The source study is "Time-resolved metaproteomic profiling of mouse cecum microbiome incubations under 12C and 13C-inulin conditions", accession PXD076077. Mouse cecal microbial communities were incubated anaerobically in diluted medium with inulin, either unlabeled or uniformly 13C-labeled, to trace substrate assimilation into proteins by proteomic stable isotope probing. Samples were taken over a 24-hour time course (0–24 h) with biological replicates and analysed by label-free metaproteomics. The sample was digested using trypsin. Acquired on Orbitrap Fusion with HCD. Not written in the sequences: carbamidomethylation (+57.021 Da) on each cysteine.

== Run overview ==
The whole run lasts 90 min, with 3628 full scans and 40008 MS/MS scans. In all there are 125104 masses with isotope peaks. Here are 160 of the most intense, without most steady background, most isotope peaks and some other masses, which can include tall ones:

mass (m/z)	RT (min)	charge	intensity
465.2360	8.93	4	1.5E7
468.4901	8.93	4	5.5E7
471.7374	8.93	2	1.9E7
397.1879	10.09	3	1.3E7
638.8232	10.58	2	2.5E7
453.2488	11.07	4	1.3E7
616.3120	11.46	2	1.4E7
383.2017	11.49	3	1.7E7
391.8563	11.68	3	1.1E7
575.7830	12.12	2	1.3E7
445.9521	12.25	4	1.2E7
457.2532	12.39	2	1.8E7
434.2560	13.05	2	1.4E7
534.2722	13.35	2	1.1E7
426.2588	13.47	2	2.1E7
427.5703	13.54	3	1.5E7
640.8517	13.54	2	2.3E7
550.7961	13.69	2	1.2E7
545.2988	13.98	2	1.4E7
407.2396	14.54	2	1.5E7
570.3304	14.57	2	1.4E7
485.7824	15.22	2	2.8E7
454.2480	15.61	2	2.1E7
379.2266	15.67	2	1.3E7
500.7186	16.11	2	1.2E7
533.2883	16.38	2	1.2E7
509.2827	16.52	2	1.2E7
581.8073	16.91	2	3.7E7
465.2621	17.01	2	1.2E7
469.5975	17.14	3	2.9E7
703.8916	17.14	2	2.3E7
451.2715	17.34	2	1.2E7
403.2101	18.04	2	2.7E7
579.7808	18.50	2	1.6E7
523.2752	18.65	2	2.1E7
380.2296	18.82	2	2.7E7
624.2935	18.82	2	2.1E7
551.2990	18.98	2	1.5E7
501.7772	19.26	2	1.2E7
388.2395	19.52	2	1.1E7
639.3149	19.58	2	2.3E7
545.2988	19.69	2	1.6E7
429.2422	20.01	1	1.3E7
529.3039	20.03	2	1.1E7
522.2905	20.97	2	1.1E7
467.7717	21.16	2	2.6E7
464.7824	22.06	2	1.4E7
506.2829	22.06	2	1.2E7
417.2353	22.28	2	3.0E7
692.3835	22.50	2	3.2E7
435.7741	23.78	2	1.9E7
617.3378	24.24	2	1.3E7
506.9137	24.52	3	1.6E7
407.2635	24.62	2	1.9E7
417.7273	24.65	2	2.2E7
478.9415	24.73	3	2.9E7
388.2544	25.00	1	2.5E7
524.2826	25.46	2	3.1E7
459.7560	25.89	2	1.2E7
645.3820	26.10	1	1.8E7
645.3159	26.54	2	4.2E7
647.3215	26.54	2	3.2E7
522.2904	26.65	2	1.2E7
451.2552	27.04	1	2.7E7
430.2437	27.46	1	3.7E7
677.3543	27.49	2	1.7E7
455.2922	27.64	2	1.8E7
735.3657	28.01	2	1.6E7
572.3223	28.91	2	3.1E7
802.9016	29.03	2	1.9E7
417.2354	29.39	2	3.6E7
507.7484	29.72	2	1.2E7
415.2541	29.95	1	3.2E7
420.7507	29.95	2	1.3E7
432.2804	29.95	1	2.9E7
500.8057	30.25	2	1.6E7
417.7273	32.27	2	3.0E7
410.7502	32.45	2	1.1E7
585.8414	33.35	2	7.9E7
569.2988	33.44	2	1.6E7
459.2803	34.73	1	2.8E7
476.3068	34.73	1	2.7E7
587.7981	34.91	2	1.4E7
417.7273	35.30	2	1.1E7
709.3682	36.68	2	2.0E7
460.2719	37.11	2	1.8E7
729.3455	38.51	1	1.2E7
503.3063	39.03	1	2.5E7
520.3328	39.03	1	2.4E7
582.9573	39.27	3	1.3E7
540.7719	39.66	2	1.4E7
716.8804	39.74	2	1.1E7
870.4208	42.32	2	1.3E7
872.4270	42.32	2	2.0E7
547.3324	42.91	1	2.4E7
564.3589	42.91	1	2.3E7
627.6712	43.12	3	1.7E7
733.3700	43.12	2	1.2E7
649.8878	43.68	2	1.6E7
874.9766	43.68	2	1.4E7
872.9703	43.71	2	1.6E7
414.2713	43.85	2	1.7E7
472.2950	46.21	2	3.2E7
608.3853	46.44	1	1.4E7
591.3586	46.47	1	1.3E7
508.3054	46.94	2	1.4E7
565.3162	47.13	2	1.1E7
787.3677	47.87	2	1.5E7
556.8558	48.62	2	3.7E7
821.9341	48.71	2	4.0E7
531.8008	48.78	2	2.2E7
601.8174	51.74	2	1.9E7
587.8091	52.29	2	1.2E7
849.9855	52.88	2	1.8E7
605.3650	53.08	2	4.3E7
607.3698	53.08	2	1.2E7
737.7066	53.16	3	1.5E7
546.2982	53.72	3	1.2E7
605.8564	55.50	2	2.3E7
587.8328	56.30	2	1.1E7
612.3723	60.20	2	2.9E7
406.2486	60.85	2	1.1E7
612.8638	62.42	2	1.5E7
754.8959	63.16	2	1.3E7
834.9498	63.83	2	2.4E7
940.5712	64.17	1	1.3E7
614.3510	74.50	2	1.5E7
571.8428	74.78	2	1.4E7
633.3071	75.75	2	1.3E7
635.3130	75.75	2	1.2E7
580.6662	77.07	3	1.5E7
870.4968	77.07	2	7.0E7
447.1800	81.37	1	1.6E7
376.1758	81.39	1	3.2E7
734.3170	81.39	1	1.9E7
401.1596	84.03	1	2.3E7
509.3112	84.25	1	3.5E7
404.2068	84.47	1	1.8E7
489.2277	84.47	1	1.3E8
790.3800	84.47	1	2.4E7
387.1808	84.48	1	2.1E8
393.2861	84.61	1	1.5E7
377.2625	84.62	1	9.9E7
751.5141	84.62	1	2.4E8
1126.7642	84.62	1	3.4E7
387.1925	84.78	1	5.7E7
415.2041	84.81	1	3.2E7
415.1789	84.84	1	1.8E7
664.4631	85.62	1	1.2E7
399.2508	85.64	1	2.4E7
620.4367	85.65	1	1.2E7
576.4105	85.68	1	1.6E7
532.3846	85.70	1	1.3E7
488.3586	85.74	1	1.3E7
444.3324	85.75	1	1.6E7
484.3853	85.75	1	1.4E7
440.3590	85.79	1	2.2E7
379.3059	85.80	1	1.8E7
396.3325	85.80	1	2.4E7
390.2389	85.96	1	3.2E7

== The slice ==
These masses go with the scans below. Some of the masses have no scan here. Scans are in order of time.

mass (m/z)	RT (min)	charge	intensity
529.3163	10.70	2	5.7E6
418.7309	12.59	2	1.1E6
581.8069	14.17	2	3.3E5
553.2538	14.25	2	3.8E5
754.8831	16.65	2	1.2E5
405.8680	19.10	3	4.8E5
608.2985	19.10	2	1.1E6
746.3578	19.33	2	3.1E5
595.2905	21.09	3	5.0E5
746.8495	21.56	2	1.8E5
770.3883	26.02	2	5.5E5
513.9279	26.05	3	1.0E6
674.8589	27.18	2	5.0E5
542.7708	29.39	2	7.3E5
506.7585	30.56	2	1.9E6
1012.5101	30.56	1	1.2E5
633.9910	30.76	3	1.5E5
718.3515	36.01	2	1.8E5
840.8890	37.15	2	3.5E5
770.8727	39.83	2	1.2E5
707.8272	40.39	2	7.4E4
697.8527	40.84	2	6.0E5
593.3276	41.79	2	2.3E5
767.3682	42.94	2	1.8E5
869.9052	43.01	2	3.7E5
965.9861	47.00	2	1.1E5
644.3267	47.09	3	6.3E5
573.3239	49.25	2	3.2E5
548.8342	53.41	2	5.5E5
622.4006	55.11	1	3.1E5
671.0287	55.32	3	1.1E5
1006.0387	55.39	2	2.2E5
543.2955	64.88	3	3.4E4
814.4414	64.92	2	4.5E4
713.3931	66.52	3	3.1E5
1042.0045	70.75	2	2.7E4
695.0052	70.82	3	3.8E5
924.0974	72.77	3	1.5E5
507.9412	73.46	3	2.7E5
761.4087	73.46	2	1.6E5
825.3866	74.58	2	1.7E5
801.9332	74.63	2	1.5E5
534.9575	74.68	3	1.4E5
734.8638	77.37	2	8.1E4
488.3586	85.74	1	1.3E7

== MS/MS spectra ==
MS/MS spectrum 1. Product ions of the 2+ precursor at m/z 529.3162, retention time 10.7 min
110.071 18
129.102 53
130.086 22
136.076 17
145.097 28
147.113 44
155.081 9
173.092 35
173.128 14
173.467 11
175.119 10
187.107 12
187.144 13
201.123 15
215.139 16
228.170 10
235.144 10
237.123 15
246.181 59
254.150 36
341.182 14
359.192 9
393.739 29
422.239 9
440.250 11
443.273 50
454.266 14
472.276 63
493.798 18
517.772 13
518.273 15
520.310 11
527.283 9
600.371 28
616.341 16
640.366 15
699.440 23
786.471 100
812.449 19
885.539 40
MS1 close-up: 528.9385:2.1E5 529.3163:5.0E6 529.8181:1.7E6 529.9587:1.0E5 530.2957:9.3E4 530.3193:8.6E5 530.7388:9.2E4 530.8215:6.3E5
Peptide call: ATVSVKPEVK
Conf.: 0.99
Annotated peaks: 147.113 -> y(1) +K; 246.181 -> y(2) +V; 472.276 -> y(4) +PE; 600.371 -> y(5) +K; 699.440 -> y(6) +V; 786.471 -> y(7) +S; 393.739 -> y(7)^2; 885.539 -> y(8) +V; 443.273 -> y(8)^2; 493.798 -> y(9)^2 +T; 173.092 -> b(2) +AT; 359.192 -> b(4) +VS; 812.449 -> b(8); 129.102 -> y(1)-18; 130.086 -> y(1)-17; 228.170 -> y(2)-18; 454.266 -> y(4)-18; 155.081 -> b(2)-18; 254.150 -> b(3)-18; 341.182 -> b(4)-18; 440.250 -> b(5)-18; 145.097 -> a(2); 520.310 -> parent-18^2; 173.128 -> internal TV-28; 187.107 -> internal VS; 201.123 -> internal TV

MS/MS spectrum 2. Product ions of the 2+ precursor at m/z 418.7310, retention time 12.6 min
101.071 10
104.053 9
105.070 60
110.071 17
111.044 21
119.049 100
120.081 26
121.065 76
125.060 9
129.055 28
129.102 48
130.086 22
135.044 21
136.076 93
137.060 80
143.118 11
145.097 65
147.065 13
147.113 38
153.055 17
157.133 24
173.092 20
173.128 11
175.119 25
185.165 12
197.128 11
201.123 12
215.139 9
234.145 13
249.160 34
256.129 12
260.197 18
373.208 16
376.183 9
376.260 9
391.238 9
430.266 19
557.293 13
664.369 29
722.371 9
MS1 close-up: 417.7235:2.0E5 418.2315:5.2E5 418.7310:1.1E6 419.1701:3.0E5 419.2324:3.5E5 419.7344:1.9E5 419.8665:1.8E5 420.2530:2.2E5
Peptide call: TASSVMLK
Conf.: 0.98
Annotated peaks: 147.113 -> y(1) +K; 260.197 -> y(2) +L; 391.238 -> y(3) +M; 664.369 -> y(6) +SSV; 173.092 -> b(2) +TA; 129.102 -> y(1)-18; 130.086 -> y(1)-17; 145.097 -> a(2); 104.053 -> immonium M

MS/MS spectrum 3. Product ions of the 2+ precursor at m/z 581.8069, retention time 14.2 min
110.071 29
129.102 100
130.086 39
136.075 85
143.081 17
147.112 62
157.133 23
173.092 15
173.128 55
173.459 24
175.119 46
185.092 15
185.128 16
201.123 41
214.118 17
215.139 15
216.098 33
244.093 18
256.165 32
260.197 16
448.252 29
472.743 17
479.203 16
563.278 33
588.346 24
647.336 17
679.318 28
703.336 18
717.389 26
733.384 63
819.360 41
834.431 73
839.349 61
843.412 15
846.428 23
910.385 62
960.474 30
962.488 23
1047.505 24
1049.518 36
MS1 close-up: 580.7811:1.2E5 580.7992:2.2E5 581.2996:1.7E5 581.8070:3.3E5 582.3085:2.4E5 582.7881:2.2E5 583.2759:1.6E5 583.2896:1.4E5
Peptide call: ISQTGLDATTR
Conf.: 0.99
Annotated peaks: 175.119 -> y(1) +R; 448.252 -> y(4) +ATT; 563.278 -> y(5) +D; 733.384 -> y(7) +GL; 834.431 -> y(8) +T; 962.488 -> y(9) +Q; 1049.518 -> y(10) +S; 201.123 -> b(2) +IS; 472.743 -> y(9)-18^2; 173.128 -> a(2)

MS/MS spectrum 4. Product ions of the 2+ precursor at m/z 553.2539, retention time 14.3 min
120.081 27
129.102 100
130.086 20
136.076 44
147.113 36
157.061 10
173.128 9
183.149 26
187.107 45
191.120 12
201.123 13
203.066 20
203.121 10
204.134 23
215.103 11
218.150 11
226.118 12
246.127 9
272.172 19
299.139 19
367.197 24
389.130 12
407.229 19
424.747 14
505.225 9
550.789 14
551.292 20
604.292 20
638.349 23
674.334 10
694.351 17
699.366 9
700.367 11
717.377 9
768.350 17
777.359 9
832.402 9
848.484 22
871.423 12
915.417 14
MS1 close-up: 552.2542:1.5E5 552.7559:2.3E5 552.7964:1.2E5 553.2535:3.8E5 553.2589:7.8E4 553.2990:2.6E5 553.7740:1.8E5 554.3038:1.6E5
Peptide call: SDADIVDGDAK
Conf.: 0.99
Annotated peaks: 147.113 -> y(1) +K; 218.150 -> y(2) +A; 505.225 -> y(5) +DGD; 604.292 -> y(6) +V; 717.377 -> y(7) +I; 832.402 -> y(8) +D; 203.066 -> b(2) +SD; 389.130 -> b(4) +AD; 129.102 -> y(1)-18; 130.086 -> y(1)-17; 201.123 -> y(2)-17; 699.366 -> y(7)-18

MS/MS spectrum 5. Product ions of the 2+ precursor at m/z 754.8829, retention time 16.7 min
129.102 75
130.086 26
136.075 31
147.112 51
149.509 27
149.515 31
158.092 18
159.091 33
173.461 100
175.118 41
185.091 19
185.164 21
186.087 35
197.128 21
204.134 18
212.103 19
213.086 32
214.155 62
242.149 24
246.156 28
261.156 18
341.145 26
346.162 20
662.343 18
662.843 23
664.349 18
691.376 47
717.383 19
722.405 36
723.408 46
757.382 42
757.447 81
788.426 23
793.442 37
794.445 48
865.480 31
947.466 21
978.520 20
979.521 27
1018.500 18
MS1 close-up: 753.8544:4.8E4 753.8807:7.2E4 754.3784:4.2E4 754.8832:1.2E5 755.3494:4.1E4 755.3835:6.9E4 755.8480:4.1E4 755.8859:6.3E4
Peptide call: unidentified

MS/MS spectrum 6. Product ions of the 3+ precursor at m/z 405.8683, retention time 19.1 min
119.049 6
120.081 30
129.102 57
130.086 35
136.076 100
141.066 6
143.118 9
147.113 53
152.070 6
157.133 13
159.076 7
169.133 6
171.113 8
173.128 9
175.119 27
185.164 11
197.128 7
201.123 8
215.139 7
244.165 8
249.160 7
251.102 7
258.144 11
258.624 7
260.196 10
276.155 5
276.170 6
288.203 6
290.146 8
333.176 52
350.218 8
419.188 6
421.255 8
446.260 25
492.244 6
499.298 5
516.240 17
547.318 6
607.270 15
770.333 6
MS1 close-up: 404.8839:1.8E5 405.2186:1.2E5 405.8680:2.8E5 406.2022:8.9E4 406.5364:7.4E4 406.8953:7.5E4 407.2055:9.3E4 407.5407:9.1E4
Peptide call: KFSEDYLGEK
Conf.: 0.99
Annotated peaks: 147.113 -> y(1) +K; 276.155 -> y(2) +E; 333.176 -> y(3) +G; 446.260 -> y(4) +L; 276.170 -> b(2) +KF; 492.244 -> b(4) +SE; 607.270 -> b(5) +D; 770.333 -> b(6) +Y; 129.102 -> y(1)-18; 130.086 -> y(1)-17; 258.144 -> y(2)-18; 143.118 -> internal LG-28; 171.113 -> internal LG; 120.081 -> immonium F; 136.076 -> immonium Y

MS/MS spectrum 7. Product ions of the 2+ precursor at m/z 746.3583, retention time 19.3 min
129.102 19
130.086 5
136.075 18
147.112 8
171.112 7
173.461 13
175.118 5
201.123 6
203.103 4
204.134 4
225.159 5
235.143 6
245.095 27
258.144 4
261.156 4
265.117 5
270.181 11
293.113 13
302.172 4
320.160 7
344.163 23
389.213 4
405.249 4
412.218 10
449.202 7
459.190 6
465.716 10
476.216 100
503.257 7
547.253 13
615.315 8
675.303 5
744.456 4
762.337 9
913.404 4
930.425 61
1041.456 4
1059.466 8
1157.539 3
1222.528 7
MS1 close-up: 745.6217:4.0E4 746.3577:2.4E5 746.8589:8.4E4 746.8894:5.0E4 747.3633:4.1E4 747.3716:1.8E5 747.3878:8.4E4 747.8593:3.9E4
Peptide call: IGVYEPASGDNGAGGK
Conf.: 0.99
Annotated peaks: 147.112 -> y(1) +K; 204.134 -> y(2) +G; 261.156 -> y(3) +G; 389.213 -> y(5) +GA; 503.257 -> y(6) +N; 675.303 -> y(8) +GD; 762.337 -> y(9) +S; 930.425 -> y(11) +PA; 465.716 -> y(11)^2; 1059.466 -> y(12) +E; 1222.528 -> y(13) +Y; 171.112 -> b(2) +IG; 270.181 -> b(3) +V; 129.102 -> y(1)-18; 130.086 -> y(1)-17; 913.404 -> y(11)-17; 1041.456 -> y(12)-18; 320.160 -> internal GVY; 449.202 -> internal GVYE; 136.075 -> immonium Y

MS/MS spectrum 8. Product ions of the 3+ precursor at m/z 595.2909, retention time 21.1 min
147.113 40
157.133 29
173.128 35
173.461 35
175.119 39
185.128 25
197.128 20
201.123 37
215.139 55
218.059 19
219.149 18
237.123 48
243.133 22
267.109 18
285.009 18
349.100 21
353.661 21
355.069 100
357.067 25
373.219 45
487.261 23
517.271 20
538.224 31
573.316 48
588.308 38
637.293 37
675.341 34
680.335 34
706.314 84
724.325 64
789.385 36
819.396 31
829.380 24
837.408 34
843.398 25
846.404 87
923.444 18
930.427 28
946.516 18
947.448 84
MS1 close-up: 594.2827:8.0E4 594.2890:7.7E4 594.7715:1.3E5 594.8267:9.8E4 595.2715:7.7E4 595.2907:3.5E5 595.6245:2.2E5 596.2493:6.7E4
Peptide call: HEGVDVSITGNSTNPTR
Conf.: 0.99
Annotated peaks: 175.119 -> y(1) +R; 373.219 -> y(3) +PT; 487.261 -> y(4) +N; 588.308 -> y(5) +T; 675.341 -> y(6) +S; 789.385 -> y(7) +N; 846.404 -> y(8) +G; 947.448 -> y(9) +T; 267.109 -> b(2) +HE; 538.224 -> b(5) +GVD; 637.293 -> b(6) +V; 724.325 -> b(7) +S; 837.408 -> b(8) +I; 829.380 -> y(8)-17; 930.427 -> y(9)-17; 353.661 -> b(7)-18^2; 819.396 -> b(8)-18; 173.128 -> internal SI-28; 197.128 -> internal IT-18; 201.123 -> internal SI; 215.139 -> internal IT

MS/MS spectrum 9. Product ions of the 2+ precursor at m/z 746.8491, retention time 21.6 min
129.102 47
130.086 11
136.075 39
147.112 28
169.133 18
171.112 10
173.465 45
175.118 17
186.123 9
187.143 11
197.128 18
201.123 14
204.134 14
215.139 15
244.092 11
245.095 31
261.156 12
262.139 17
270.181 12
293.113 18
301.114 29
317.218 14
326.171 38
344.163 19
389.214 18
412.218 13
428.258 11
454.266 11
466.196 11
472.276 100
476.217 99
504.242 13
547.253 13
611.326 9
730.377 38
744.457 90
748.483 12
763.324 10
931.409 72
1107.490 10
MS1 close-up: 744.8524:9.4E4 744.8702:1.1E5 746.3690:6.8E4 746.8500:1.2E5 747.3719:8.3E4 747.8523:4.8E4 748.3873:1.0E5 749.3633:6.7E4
Relative to scan 7, the neutral mass is about 0.98 Da heavier. Recurring here: that scan's b(2), b(3), y(1), y(2), y(3) and y(5). Moved by the same mass: scan 7's y(6) to 504.242, y(9) to 763.324, y(11) to 931.409.
Peptide call: IGVYEPASGDN(+0.98)GAGGK
Conf.: 0.98
Annotated peaks: 147.112 -> y(1) +K; 204.134 -> y(2) +G; 261.156 -> y(3) +G; 389.214 -> y(5) +GA; 504.242 -> y(6) +N(+0.98); 763.324 -> y(9) +SGD; 931.409 -> y(11) +PA; 171.112 -> b(2) +IG; 270.181 -> b(3) +V; 730.377 -> b(7); 129.102 -> y(1)-18; 130.086 -> y(1)-17; 186.123 -> y(2)-18; 244.092 -> internal N(+0.98)GA; 301.114 -> internal N(+0.98)GAG; 136.075 -> immonium Y

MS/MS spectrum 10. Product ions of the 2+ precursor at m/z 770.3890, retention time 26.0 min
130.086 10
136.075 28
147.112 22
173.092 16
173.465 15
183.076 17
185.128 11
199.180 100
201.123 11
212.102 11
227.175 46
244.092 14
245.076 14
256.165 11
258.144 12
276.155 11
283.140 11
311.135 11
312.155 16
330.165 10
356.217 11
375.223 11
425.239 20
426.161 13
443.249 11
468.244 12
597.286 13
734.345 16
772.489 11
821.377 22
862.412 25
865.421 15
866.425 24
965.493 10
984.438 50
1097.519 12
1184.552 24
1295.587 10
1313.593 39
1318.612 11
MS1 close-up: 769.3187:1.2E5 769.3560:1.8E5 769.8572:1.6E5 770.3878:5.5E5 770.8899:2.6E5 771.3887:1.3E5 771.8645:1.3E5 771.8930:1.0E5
Peptide call: IIESIYSHEGYTK
Conf.: 0.99
Annotated peaks: 147.112 -> y(1) +K; 468.244 -> y(4) +GYT; 597.286 -> y(5) +E; 734.345 -> y(6) +H; 821.377 -> y(7) +S; 984.438 -> y(8) +Y; 1097.519 -> y(9) +I; 1184.552 -> y(10) +S; 1313.593 -> y(11) +E; 227.175 -> b(2) +II; 356.217 -> b(3) +E; 443.249 -> b(4) +S; 130.086 -> y(1)-17; 1295.587 -> y(11)-18; 425.239 -> b(4)-18; 199.180 -> a(2); 201.123 -> internal SI; 312.155 -> internal IES-18; 330.165 -> internal IES; 136.075 -> immonium Y

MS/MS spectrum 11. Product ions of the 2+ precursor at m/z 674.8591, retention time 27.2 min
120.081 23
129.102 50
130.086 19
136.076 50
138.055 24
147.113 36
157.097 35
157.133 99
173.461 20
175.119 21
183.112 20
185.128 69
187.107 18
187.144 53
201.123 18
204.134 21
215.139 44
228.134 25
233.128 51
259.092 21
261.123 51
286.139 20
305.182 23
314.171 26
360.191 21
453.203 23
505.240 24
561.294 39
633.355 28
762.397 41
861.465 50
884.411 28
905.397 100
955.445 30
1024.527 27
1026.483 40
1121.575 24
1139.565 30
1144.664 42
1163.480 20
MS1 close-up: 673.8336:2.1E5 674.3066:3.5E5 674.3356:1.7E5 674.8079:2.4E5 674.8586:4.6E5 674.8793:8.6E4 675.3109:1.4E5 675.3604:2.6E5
Peptide call: VGAPYVEGATVTGK
Conf.: 0.99
Annotated peaks: 147.113 -> y(1) +K; 204.134 -> y(2) +G; 305.182 -> y(3) +T; 633.355 -> y(7); 762.397 -> y(8) +E; 861.465 -> y(9) +V; 1024.527 -> y(10) +Y; 1121.575 -> y(11) +P; 561.294 -> y(11)^2; 157.097 -> b(2) +VG; 228.134 -> b(3) +A; 130.086 -> y(1)-17; 187.107 -> y(2)-17; 129.102 -> a(2); 286.139 -> internal VEG; 360.191 -> internal PYV; 136.076 -> immonium Y

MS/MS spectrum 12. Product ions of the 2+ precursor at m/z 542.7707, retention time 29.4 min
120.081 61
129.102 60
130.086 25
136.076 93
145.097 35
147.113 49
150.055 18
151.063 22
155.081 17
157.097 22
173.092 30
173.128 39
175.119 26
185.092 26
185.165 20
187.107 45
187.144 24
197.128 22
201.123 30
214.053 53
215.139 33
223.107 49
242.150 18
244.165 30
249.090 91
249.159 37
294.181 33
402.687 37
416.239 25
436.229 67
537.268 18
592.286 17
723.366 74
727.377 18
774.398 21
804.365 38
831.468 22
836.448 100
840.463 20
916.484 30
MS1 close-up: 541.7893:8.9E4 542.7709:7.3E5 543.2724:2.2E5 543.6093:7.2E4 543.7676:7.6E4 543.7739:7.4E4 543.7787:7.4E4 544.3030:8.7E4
Peptide call: TM(+15.99)ISVNEFK
Conf.: 0.99
Annotated peaks: 147.113 -> y(1) +K; 294.181 -> y(2) +F; 537.268 -> y(4) +NE; 723.366 -> y(6) +SV; 836.448 -> y(7) +I; 249.090 -> b(2) +TM(+15.99); 129.102 -> y(1)-18; 130.086 -> y(1)-17; 185.092 -> b(2)-64; 120.081 -> immonium F

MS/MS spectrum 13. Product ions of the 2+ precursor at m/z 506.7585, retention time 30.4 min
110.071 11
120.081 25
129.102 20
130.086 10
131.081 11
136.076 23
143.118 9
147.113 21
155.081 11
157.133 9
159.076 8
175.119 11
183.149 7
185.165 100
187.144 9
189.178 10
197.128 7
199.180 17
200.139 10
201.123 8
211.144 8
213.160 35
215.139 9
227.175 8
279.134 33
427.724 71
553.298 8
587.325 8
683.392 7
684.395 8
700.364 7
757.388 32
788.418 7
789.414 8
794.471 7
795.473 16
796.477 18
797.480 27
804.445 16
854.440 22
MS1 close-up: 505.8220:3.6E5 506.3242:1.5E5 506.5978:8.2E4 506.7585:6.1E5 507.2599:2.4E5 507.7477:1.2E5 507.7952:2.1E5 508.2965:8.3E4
Peptide call: GTPGFTFGTK
Conf.: 0.99
Annotated peaks: 147.113 -> y(1) +K; 553.298 -> y(5); 700.364 -> y(6) +F; 757.388 -> y(7) +G; 854.440 -> y(8) +P; 427.724 -> y(8)^2; 159.076 -> b(2) +GT; 129.102 -> y(1)-18; 130.086 -> y(1)-17; 131.081 -> a(2); 120.081 -> immonium F

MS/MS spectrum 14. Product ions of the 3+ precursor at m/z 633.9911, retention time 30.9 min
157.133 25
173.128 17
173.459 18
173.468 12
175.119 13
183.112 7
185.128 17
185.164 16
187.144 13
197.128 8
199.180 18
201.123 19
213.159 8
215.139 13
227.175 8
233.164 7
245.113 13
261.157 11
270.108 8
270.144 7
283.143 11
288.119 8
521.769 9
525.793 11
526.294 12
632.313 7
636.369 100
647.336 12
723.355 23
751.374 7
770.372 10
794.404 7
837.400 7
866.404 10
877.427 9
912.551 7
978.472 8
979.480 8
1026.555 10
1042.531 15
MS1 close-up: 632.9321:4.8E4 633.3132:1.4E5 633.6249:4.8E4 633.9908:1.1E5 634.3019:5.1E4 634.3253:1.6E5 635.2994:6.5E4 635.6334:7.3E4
Peptide call: IITCHLGNGSSITAVDGGK
Conf.: 0.60
Annotated peaks: 261.157 -> y(3) +GGK; 647.336 -> y(7); 837.400 -> y(17)^2; 227.175 -> b(2) +II; 877.427 -> b(18)^2; 199.180 -> a(2)

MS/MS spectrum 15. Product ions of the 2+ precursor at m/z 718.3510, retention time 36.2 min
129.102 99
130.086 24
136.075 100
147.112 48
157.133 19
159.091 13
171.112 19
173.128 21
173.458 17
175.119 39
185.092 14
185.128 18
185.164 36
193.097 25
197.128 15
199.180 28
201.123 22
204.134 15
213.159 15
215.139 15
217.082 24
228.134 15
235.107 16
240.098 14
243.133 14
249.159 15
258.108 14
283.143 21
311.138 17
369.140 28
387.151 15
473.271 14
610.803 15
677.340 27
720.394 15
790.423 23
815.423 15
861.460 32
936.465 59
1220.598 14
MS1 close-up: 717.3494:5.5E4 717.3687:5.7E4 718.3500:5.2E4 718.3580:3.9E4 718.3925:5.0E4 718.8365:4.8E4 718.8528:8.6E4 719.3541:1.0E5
Peptide call: GYTSYAIATCAVR as its M+3 isotope
Conf.: 0.60
Annotated peaks: 175.119 -> y(1) +R; 677.340 -> y(6); 790.423 -> y(7) +I; 861.460 -> y(8) +A; 193.097 -> a(2); 136.075 -> immonium Y

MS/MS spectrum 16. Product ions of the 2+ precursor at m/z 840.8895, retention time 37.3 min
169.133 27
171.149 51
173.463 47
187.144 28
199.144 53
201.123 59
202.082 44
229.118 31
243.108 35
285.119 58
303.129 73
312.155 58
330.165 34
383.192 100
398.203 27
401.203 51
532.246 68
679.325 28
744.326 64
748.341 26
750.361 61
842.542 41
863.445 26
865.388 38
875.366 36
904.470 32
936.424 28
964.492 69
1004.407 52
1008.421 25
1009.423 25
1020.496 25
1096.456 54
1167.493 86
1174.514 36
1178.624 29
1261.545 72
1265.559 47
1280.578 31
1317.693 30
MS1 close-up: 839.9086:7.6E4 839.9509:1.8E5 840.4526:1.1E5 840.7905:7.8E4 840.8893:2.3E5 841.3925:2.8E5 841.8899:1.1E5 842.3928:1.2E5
Peptide call: DLTAIACASTSEENAK
Conf.: 0.90
Annotated peaks: 865.388 -> y(8); 936.424 -> y(9) +A; 1096.456 -> y(10) +C; 1167.493 -> y(11) +A; 1280.578 -> y(12) +I; 229.118 -> b(2) +DL; 330.165 -> b(3) +T; 401.203 -> b(4) +A; 312.155 -> b(3)-18; 383.192 -> b(4)-18; 201.123 -> a(2)

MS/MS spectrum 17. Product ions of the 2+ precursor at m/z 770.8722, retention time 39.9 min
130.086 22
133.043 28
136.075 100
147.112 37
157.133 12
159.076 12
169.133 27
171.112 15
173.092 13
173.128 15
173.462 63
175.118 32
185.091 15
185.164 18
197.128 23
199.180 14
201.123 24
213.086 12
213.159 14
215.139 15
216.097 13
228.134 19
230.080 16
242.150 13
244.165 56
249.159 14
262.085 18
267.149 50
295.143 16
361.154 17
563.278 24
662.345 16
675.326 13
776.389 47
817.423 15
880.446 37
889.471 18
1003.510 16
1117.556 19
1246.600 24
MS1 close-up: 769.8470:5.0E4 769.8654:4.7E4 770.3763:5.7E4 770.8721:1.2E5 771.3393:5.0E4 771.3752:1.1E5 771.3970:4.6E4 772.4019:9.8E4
Peptide call: FFENNLNVSETAR
Conf.: 0.99
Annotated peaks: 175.118 -> y(1) +R; 563.278 -> y(5); 662.345 -> y(6) +V; 776.389 -> y(7) +N; 889.471 -> y(8) +L; 1003.510 -> y(9) +N; 1117.556 -> y(10) +N; 1246.600 -> y(11) +E; 295.143 -> b(2) +FF; 267.149 -> a(2)

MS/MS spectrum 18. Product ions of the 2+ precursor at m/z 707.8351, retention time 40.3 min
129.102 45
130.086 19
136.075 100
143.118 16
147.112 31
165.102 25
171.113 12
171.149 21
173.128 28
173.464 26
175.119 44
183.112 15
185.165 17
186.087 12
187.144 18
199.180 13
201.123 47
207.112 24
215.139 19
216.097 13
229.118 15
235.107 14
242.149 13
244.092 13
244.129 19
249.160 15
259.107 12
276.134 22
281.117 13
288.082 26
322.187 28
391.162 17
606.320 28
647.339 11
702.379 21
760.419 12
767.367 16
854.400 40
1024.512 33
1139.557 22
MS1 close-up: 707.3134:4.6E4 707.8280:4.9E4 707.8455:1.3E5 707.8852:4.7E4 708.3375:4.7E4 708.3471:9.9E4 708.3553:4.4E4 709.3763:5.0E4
Peptide call: SGVM(+15.99)GLSGVSSDFR
Conf.: 0.90
Annotated peaks: 175.119 -> y(1) +R; 322.187 -> y(2) +F; 767.367 -> y(7); 854.400 -> y(8) +S; 1024.512 -> y(10) +GL; 244.129 -> b(3) +SGV; 391.162 -> b(4) +M(+15.99)

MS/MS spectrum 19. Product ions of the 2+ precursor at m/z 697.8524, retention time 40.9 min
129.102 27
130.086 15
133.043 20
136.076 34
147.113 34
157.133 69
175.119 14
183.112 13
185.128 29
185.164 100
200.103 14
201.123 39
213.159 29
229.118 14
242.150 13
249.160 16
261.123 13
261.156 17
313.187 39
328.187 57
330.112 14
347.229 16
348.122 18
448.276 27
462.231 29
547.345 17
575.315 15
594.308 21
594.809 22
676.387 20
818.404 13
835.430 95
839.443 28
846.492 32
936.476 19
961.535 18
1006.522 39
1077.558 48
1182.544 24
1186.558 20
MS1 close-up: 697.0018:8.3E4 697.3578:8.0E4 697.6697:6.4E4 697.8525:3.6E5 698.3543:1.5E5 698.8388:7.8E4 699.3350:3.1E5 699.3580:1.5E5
Peptide call: LVDMTPYINNSK
Conf.: 0.99
Annotated peaks: 147.113 -> y(1) +K; 462.231 -> y(4) +NNS; 575.315 -> y(5) +I; 835.430 -> y(7) +PY; 936.476 -> y(8) +T; 1182.544 -> y(10) +DM; 213.159 -> b(2) +LV; 328.187 -> b(3) +D; 129.102 -> y(1)-18; 130.086 -> y(1)-17; 818.404 -> y(7)-17; 185.164 -> a(2); 261.123 -> internal PY; 330.112 -> internal DMT-18; 348.122 -> internal DMT; 136.076 -> immonium Y

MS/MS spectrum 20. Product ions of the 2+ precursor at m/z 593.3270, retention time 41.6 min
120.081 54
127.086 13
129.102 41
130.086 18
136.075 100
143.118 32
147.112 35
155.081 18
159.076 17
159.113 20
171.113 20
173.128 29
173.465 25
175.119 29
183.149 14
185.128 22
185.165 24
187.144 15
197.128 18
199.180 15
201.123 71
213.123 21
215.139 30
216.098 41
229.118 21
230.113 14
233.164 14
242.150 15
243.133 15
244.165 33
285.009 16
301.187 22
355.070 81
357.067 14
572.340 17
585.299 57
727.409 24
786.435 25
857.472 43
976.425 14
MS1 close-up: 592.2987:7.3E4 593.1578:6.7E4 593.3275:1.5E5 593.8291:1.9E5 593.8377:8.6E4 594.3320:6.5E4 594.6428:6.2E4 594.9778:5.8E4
Peptide call: TGGLADVAGSLPK
Conf.: 0.99
Annotated peaks: 147.112 -> y(1) +K; 244.165 -> y(2) +P; 572.340 -> y(6); 786.435 -> y(8) +DV; 857.472 -> y(9) +A; 159.076 -> b(2) +TG; 216.098 -> b(3) +G; 129.102 -> y(1)-18; 130.086 -> y(1)-17

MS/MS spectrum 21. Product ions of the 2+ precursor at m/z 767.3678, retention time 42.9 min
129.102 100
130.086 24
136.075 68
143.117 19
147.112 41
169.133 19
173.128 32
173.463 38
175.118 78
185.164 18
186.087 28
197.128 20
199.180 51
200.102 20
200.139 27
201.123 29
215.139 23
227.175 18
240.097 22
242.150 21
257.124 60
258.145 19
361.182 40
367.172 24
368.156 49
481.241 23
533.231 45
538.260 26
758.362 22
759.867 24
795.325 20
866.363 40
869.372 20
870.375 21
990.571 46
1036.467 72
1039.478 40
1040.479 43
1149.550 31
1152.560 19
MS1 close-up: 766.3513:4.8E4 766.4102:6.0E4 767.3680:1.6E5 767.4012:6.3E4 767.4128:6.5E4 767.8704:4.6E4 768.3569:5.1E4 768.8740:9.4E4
Peptide call: QGAQLGLAFDGDADR
Conf.: 0.99
Annotated peaks: 175.118 -> y(1) +R; 361.182 -> y(3) +AD; 533.231 -> y(5) +GD; 795.325 -> y(7) +FD; 866.363 -> y(8) +A; 1036.467 -> y(10) +GL; 1149.550 -> y(11) +L; 186.087 -> b(2) +QG; 257.124 -> b(3) +A; 240.097 -> b(3)-17; 367.172 -> b(4)-18; 368.156 -> b(4)-17; 481.241 -> b(5)-17; 538.260 -> b(6)-17; 758.362 -> parent-18^2; 200.102 -> internal AQ; 242.150 -> internal QL

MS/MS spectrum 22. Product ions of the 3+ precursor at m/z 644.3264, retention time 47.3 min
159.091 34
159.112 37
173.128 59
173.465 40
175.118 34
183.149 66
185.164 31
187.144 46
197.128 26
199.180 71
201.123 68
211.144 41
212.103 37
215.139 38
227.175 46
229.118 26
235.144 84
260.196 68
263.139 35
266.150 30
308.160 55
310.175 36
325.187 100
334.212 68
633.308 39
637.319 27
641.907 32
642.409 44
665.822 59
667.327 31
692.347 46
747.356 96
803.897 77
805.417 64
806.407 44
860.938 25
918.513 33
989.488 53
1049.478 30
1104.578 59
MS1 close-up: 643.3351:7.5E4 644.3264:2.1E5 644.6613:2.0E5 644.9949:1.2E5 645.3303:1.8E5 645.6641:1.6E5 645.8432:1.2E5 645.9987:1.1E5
Peptide call: NPIIYFGHGAQDASAELK
Conf.: 0.90
Annotated peaks: 260.196 -> y(2) +LK; 989.488 -> y(10); 665.822 -> y(13)^2 +FGH; 747.356 -> y(14)^2 +Y; 803.897 -> y(15)^2 +I; 212.103 -> b(2) +NP; 325.187 -> b(3) +I; 805.417 -> b(7); 308.160 -> b(3)-17

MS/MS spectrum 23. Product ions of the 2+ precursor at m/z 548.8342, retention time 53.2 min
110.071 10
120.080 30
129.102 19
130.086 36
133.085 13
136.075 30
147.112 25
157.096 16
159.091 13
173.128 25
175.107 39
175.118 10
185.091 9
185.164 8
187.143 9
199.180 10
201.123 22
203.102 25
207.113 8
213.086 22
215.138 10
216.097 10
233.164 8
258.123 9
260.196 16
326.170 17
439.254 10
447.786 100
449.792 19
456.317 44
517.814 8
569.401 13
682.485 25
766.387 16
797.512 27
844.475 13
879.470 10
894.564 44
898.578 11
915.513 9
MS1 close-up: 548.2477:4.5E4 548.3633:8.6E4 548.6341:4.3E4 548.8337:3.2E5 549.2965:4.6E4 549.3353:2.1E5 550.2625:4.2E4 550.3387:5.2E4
Peptide call: TTPDLLPVLK
Conf.: 0.99
Annotated peaks: 147.112 -> y(1) +K; 260.196 -> y(2) +L; 456.317 -> y(4) +PV; 569.401 -> y(5) +L; 682.485 -> y(6) +L; 797.512 -> y(7) +D; 894.564 -> y(8) +P; 447.786 -> y(8)^2; 203.102 -> b(2) +TT; 129.102 -> y(1)-18; 130.086 -> y(1)-17; 185.091 -> b(2)-18; 175.107 -> a(2); 213.086 -> internal PD; 326.170 -> internal PDL; 439.254 -> internal PDLL

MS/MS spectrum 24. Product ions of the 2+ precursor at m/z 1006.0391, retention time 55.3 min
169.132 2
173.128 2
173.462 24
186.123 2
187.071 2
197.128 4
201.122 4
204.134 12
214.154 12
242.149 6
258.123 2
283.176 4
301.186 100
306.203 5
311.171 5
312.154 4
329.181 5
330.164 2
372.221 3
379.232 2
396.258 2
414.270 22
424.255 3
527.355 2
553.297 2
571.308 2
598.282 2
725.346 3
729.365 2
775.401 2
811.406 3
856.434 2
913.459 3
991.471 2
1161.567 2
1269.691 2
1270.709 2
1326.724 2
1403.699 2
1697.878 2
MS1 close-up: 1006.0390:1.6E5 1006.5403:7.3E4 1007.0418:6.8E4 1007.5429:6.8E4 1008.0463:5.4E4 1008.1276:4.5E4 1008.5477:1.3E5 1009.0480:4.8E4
Peptide call: QISLENGPQTSTDLIIPGK
Conf.: 0.99
Annotated peaks: 204.134 -> y(2) +GK; 301.186 -> y(3) +P; 414.270 -> y(4) +I; 527.355 -> y(5) +I; 1269.691 -> y(12); 1326.724 -> y(13) +G; 242.149 -> b(2) +QI; 329.181 -> b(3) +S; 571.308 -> b(5) +LE; 186.123 -> y(2)-18; 283.176 -> y(3)-18; 396.258 -> y(4)-18; 311.171 -> b(3)-18; 312.154 -> b(3)-17; 424.255 -> b(4)-18; 553.297 -> b(5)-18; 725.346 -> b(7)-17; 214.154 -> a(2); 173.128 -> internal IS-28; 201.122 -> internal IS; 330.164 -> internal SLE

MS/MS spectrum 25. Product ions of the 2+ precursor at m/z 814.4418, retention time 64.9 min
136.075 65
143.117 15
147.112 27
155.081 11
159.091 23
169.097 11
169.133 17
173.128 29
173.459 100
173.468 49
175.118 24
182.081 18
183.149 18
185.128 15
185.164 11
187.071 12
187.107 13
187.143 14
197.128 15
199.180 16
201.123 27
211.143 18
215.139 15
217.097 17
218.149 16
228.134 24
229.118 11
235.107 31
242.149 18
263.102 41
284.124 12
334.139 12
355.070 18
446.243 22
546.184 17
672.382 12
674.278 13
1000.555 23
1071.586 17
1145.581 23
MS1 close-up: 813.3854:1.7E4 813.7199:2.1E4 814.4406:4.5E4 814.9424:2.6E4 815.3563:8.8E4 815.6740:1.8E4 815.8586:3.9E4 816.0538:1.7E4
Peptide call: INSELANTLGNLVNR
Conf.: 0.90
Annotated peaks: 175.118 -> y(1) +R; 672.382 -> y(6); 1000.555 -> y(9) +NTL; 1071.586 -> y(10) +A; 228.134 -> b(2) +IN

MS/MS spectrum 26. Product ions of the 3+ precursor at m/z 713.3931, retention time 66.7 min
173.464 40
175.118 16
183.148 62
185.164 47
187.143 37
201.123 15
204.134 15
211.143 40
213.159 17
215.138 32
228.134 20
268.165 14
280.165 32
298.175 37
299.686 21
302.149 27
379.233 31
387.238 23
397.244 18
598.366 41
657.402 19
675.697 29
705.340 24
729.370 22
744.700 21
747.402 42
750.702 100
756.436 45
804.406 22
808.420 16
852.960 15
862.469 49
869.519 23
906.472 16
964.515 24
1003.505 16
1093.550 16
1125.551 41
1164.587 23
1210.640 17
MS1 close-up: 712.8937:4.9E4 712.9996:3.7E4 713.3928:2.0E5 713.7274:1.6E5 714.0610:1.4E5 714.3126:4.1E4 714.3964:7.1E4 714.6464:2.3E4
Peptide call: LPGFPIVLHGASSVPQEYVK
Conf.: 0.60
Annotated peaks: 862.469 -> y(7); 1164.587 -> y(11); 964.515 -> y(18)^2; 675.697 -> y(19)^3 +P; 211.143 -> b(2) +LP; 268.165 -> b(3) +G; 183.148 -> a(2)

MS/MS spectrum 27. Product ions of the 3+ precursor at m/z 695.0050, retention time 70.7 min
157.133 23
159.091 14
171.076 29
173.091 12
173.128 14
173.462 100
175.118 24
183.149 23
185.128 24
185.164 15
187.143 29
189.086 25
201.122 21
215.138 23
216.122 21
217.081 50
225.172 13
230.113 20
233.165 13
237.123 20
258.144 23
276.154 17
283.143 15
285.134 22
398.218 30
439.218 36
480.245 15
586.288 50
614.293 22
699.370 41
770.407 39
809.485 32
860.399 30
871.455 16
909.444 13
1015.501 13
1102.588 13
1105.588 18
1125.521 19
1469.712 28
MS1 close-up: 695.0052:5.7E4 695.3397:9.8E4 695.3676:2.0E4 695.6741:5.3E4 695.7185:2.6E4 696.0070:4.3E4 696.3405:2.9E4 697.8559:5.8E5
Peptide call: TDLFHPLEDGSTALFYEK
Conf.: 0.99
Annotated peaks: 276.154 -> y(2) +EK; 439.218 -> y(3) +Y; 586.288 -> y(4) +F; 699.370 -> y(5) +L; 770.407 -> y(6) +A; 871.455 -> y(7) +T; 1015.501 -> y(9) +GS; 1469.712 -> y(13); 217.081 -> b(2) +TD; 614.293 -> b(5) +LFH; 1125.521 -> b(10); 258.144 -> y(2)-18; 285.134 -> y(4)-17^2; 189.086 -> a(2); 398.218 -> internal LFH

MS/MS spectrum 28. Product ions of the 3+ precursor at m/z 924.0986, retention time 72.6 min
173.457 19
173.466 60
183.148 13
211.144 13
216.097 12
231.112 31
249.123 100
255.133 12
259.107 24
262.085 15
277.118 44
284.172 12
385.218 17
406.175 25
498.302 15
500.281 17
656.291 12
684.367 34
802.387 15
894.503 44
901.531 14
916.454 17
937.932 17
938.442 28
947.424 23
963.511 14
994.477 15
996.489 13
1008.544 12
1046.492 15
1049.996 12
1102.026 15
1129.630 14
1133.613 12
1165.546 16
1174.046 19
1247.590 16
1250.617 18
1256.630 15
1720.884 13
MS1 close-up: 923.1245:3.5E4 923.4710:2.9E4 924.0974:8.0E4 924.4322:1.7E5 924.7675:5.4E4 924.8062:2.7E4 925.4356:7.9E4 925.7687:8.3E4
Peptide call: EFFGSSQLSQFM(+15.99)DQNNPLGELTHK
Conf.: 0.90
Annotated peaks: 284.172 -> y(2) +HK; 385.218 -> y(3) +T; 498.302 -> y(4) +L; 684.367 -> y(6) +GE; 894.503 -> y(8) +PL; 1008.544 -> y(9) +N; 937.932 -> y(16)^2; 994.477 -> y(17)^2 +L; 1102.026 -> y(19)^2 +SQ; 1174.046 -> y(21)^2 +GS; 1247.590 -> y(22)^2 +F; 277.118 -> b(2) +EF; 1049.996 -> y(18)-17^2; 1165.546 -> y(21)-17^2; 259.107 -> b(2)-18; 406.175 -> b(3)-18; 249.123 -> a(2); 183.148 -> internal PL-28; 211.144 -> internal PL; 216.097 -> internal SQ; 938.442 -> y(16)^2 13C

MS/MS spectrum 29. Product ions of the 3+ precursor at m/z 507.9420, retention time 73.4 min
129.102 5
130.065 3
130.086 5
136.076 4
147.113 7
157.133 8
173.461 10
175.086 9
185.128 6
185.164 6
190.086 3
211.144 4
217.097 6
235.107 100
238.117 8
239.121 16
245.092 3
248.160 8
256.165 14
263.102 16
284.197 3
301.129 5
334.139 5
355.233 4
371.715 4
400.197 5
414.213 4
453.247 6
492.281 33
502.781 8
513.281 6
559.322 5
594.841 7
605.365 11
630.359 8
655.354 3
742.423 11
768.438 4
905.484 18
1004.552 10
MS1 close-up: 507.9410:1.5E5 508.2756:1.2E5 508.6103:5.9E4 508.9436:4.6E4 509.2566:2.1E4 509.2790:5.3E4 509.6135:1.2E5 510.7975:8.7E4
Peptide call: DFAAIVYHLPFTK
Conf.: 0.99
Annotated peaks: 147.113 -> y(1) +K; 248.160 -> y(2) +T; 492.281 -> y(4) +PF; 605.365 -> y(5) +L; 742.423 -> y(6) +H; 371.715 -> y(6)^2; 905.484 -> y(7) +Y; 453.247 -> y(7)^2; 1004.552 -> y(8) +V; 502.781 -> y(8)^2; 559.322 -> y(9)^2 +I; 594.841 -> y(10)^2 +A; 630.359 -> y(11)^2 +A; 263.102 -> b(2) +DF; 334.139 -> b(3) +A; 129.102 -> y(1)-18; 130.086 -> y(1)-17; 245.092 -> b(2)-18; 235.107 -> a(2); 157.133 -> internal AI-28; 185.128 -> internal AI; 211.144 -> internal LP; 256.165 -> internal AAI; 284.197 -> internal AIV; 301.129 -> internal YH; 355.233 -> internal AAIV; 400.197 -> internal VYH; 414.213 -> internal YHL; 513.281 -> internal IVYH; 136.076 -> immonium Y

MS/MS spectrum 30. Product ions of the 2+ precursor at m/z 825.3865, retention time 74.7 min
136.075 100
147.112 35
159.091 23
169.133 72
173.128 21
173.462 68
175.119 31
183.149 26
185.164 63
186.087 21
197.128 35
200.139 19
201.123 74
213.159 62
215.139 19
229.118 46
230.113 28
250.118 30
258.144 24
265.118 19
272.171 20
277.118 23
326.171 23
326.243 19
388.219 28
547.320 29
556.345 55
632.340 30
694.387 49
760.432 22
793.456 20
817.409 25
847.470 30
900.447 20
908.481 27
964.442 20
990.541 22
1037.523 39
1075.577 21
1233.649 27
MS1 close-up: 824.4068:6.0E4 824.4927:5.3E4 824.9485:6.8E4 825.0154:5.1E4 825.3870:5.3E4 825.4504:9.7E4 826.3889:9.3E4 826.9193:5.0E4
Peptide call: NYYALDMFPFPSGK
Conf.: 0.60
Annotated peaks: 147.112 -> y(1) +K; 388.219 -> y(4) +PSG; 632.340 -> y(6) +PF; 250.118 -> a(2); 136.075 -> immonium Y

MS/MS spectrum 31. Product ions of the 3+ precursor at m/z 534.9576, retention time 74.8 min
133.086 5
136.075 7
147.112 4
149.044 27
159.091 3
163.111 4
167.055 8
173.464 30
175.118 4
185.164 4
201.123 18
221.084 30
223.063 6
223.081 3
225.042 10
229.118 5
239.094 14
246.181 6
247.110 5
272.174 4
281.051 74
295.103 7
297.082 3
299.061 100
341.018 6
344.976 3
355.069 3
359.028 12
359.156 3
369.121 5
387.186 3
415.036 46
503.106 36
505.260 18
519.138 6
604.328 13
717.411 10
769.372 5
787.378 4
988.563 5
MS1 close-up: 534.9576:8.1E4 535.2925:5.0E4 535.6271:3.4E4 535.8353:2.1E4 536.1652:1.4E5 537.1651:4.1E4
Peptide call: DLGTEVTAVLVGSDVK
Conf.: 0.99
Annotated peaks: 147.112 -> y(1) +K; 246.181 -> y(2) +V; 505.260 -> y(5) +GSD; 604.328 -> y(6) +V; 717.411 -> y(7) +L; 988.563 -> y(10) +TAV; 229.118 -> b(2) +DL; 387.186 -> b(4) +GT; 787.378 -> b(8); 769.372 -> b(8)-18; 201.123 -> a(2)

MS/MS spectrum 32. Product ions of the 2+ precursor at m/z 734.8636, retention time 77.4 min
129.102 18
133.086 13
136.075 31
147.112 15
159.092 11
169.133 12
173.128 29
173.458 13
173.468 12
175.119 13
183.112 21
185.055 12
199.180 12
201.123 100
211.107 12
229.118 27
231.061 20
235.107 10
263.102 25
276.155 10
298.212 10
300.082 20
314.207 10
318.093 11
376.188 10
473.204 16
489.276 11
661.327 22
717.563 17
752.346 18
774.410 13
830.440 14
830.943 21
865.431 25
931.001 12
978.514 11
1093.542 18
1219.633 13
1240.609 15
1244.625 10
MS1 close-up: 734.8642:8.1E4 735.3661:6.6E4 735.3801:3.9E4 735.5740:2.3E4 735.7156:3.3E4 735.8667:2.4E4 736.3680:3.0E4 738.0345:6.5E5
Peptide call: EVFDLLDDFVEK
Conf.: 0.99
Annotated peaks: 147.112 -> y(1) +K; 276.155 -> y(2) +E; 752.346 -> y(6); 865.431 -> y(7) +L; 978.514 -> y(8) +L; 1093.542 -> y(9) +D; 1240.609 -> y(10) +F; 229.118 -> b(2) +EV; 376.188 -> b(3) +F; 129.102 -> y(1)-18; 211.107 -> b(2)-18; 473.204 -> b(4)-18; 201.123 -> a(2); 231.061 -> internal DD; 235.107 -> internal FD-28; 263.102 -> internal FD

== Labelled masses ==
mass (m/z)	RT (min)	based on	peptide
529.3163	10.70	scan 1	ATVSVKPEVK
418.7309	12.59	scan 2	TASSVMLK
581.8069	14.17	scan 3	ISQTGLDATTR
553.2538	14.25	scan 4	SDADIVDGDAK
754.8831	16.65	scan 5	unlabelled
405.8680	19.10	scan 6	KFSEDYLGEK
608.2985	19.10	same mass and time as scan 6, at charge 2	KFSEDYLGEK
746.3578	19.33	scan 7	IGVYEPASGDNGAGGK
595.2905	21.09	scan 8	HEGVDVSITGNSTNPTR
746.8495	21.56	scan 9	IGVYEPASGDN(+0.98)GAGGK
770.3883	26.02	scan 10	IIESIYSHEGYTK
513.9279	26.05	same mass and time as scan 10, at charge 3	IIESIYSHEGYTK
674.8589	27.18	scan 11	VGAPYVEGATVTGK
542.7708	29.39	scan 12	TM(+15.99)ISVNEFK
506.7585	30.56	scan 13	GTPGFTFGTK
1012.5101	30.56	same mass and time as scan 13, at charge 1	GTPGFTFGTK
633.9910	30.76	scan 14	IITCHLGNGSSITAVDGGK (uncertain)
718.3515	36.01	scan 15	GYTSYAIATCAVR as its M+3 isotope (uncertain)
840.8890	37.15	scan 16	DLTAIACASTSEENAK
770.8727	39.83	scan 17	FFENNLNVSETAR
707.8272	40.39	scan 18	SGVM(+15.99)GLSGVSSDFR
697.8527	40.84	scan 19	LVDMTPYINNSK
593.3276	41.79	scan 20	TGGLADVAGSLPK
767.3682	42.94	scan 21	QGAQLGLAFDGDADR
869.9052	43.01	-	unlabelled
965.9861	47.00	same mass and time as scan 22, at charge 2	NPIIYFGHGAQDASAELK
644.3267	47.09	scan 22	NPIIYFGHGAQDASAELK
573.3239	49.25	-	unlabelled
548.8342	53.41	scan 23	TTPDLLPVLK
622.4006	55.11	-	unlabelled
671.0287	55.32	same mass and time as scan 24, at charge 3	QISLENGPQTSTDLIIPGK
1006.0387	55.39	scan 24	QISLENGPQTSTDLIIPGK
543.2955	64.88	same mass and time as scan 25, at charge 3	INSELANTLGNLVNR
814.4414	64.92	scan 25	INSELANTLGNLVNR
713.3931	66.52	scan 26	LPGFPIVLHGASSVPQEYVK (uncertain)
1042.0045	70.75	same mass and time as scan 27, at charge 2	TDLFHPLEDGSTALFYEK
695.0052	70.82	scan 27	TDLFHPLEDGSTALFYEK
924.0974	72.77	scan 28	EFFGSSQLSQFM(+15.99)DQNNPLGELTHK
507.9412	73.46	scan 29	DFAAIVYHLPFTK
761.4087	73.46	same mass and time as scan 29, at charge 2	DFAAIVYHLPFTK
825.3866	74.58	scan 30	NYYALDMFPFPSGK (uncertain)
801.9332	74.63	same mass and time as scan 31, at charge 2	DLGTEVTAVLVGSDVK
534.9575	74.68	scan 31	DLGTEVTAVLVGSDVK
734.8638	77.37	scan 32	EVFDLLDDFVEK
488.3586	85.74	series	likely an ethoxylated polymer, in a series 44.026 Da apart in neutral mass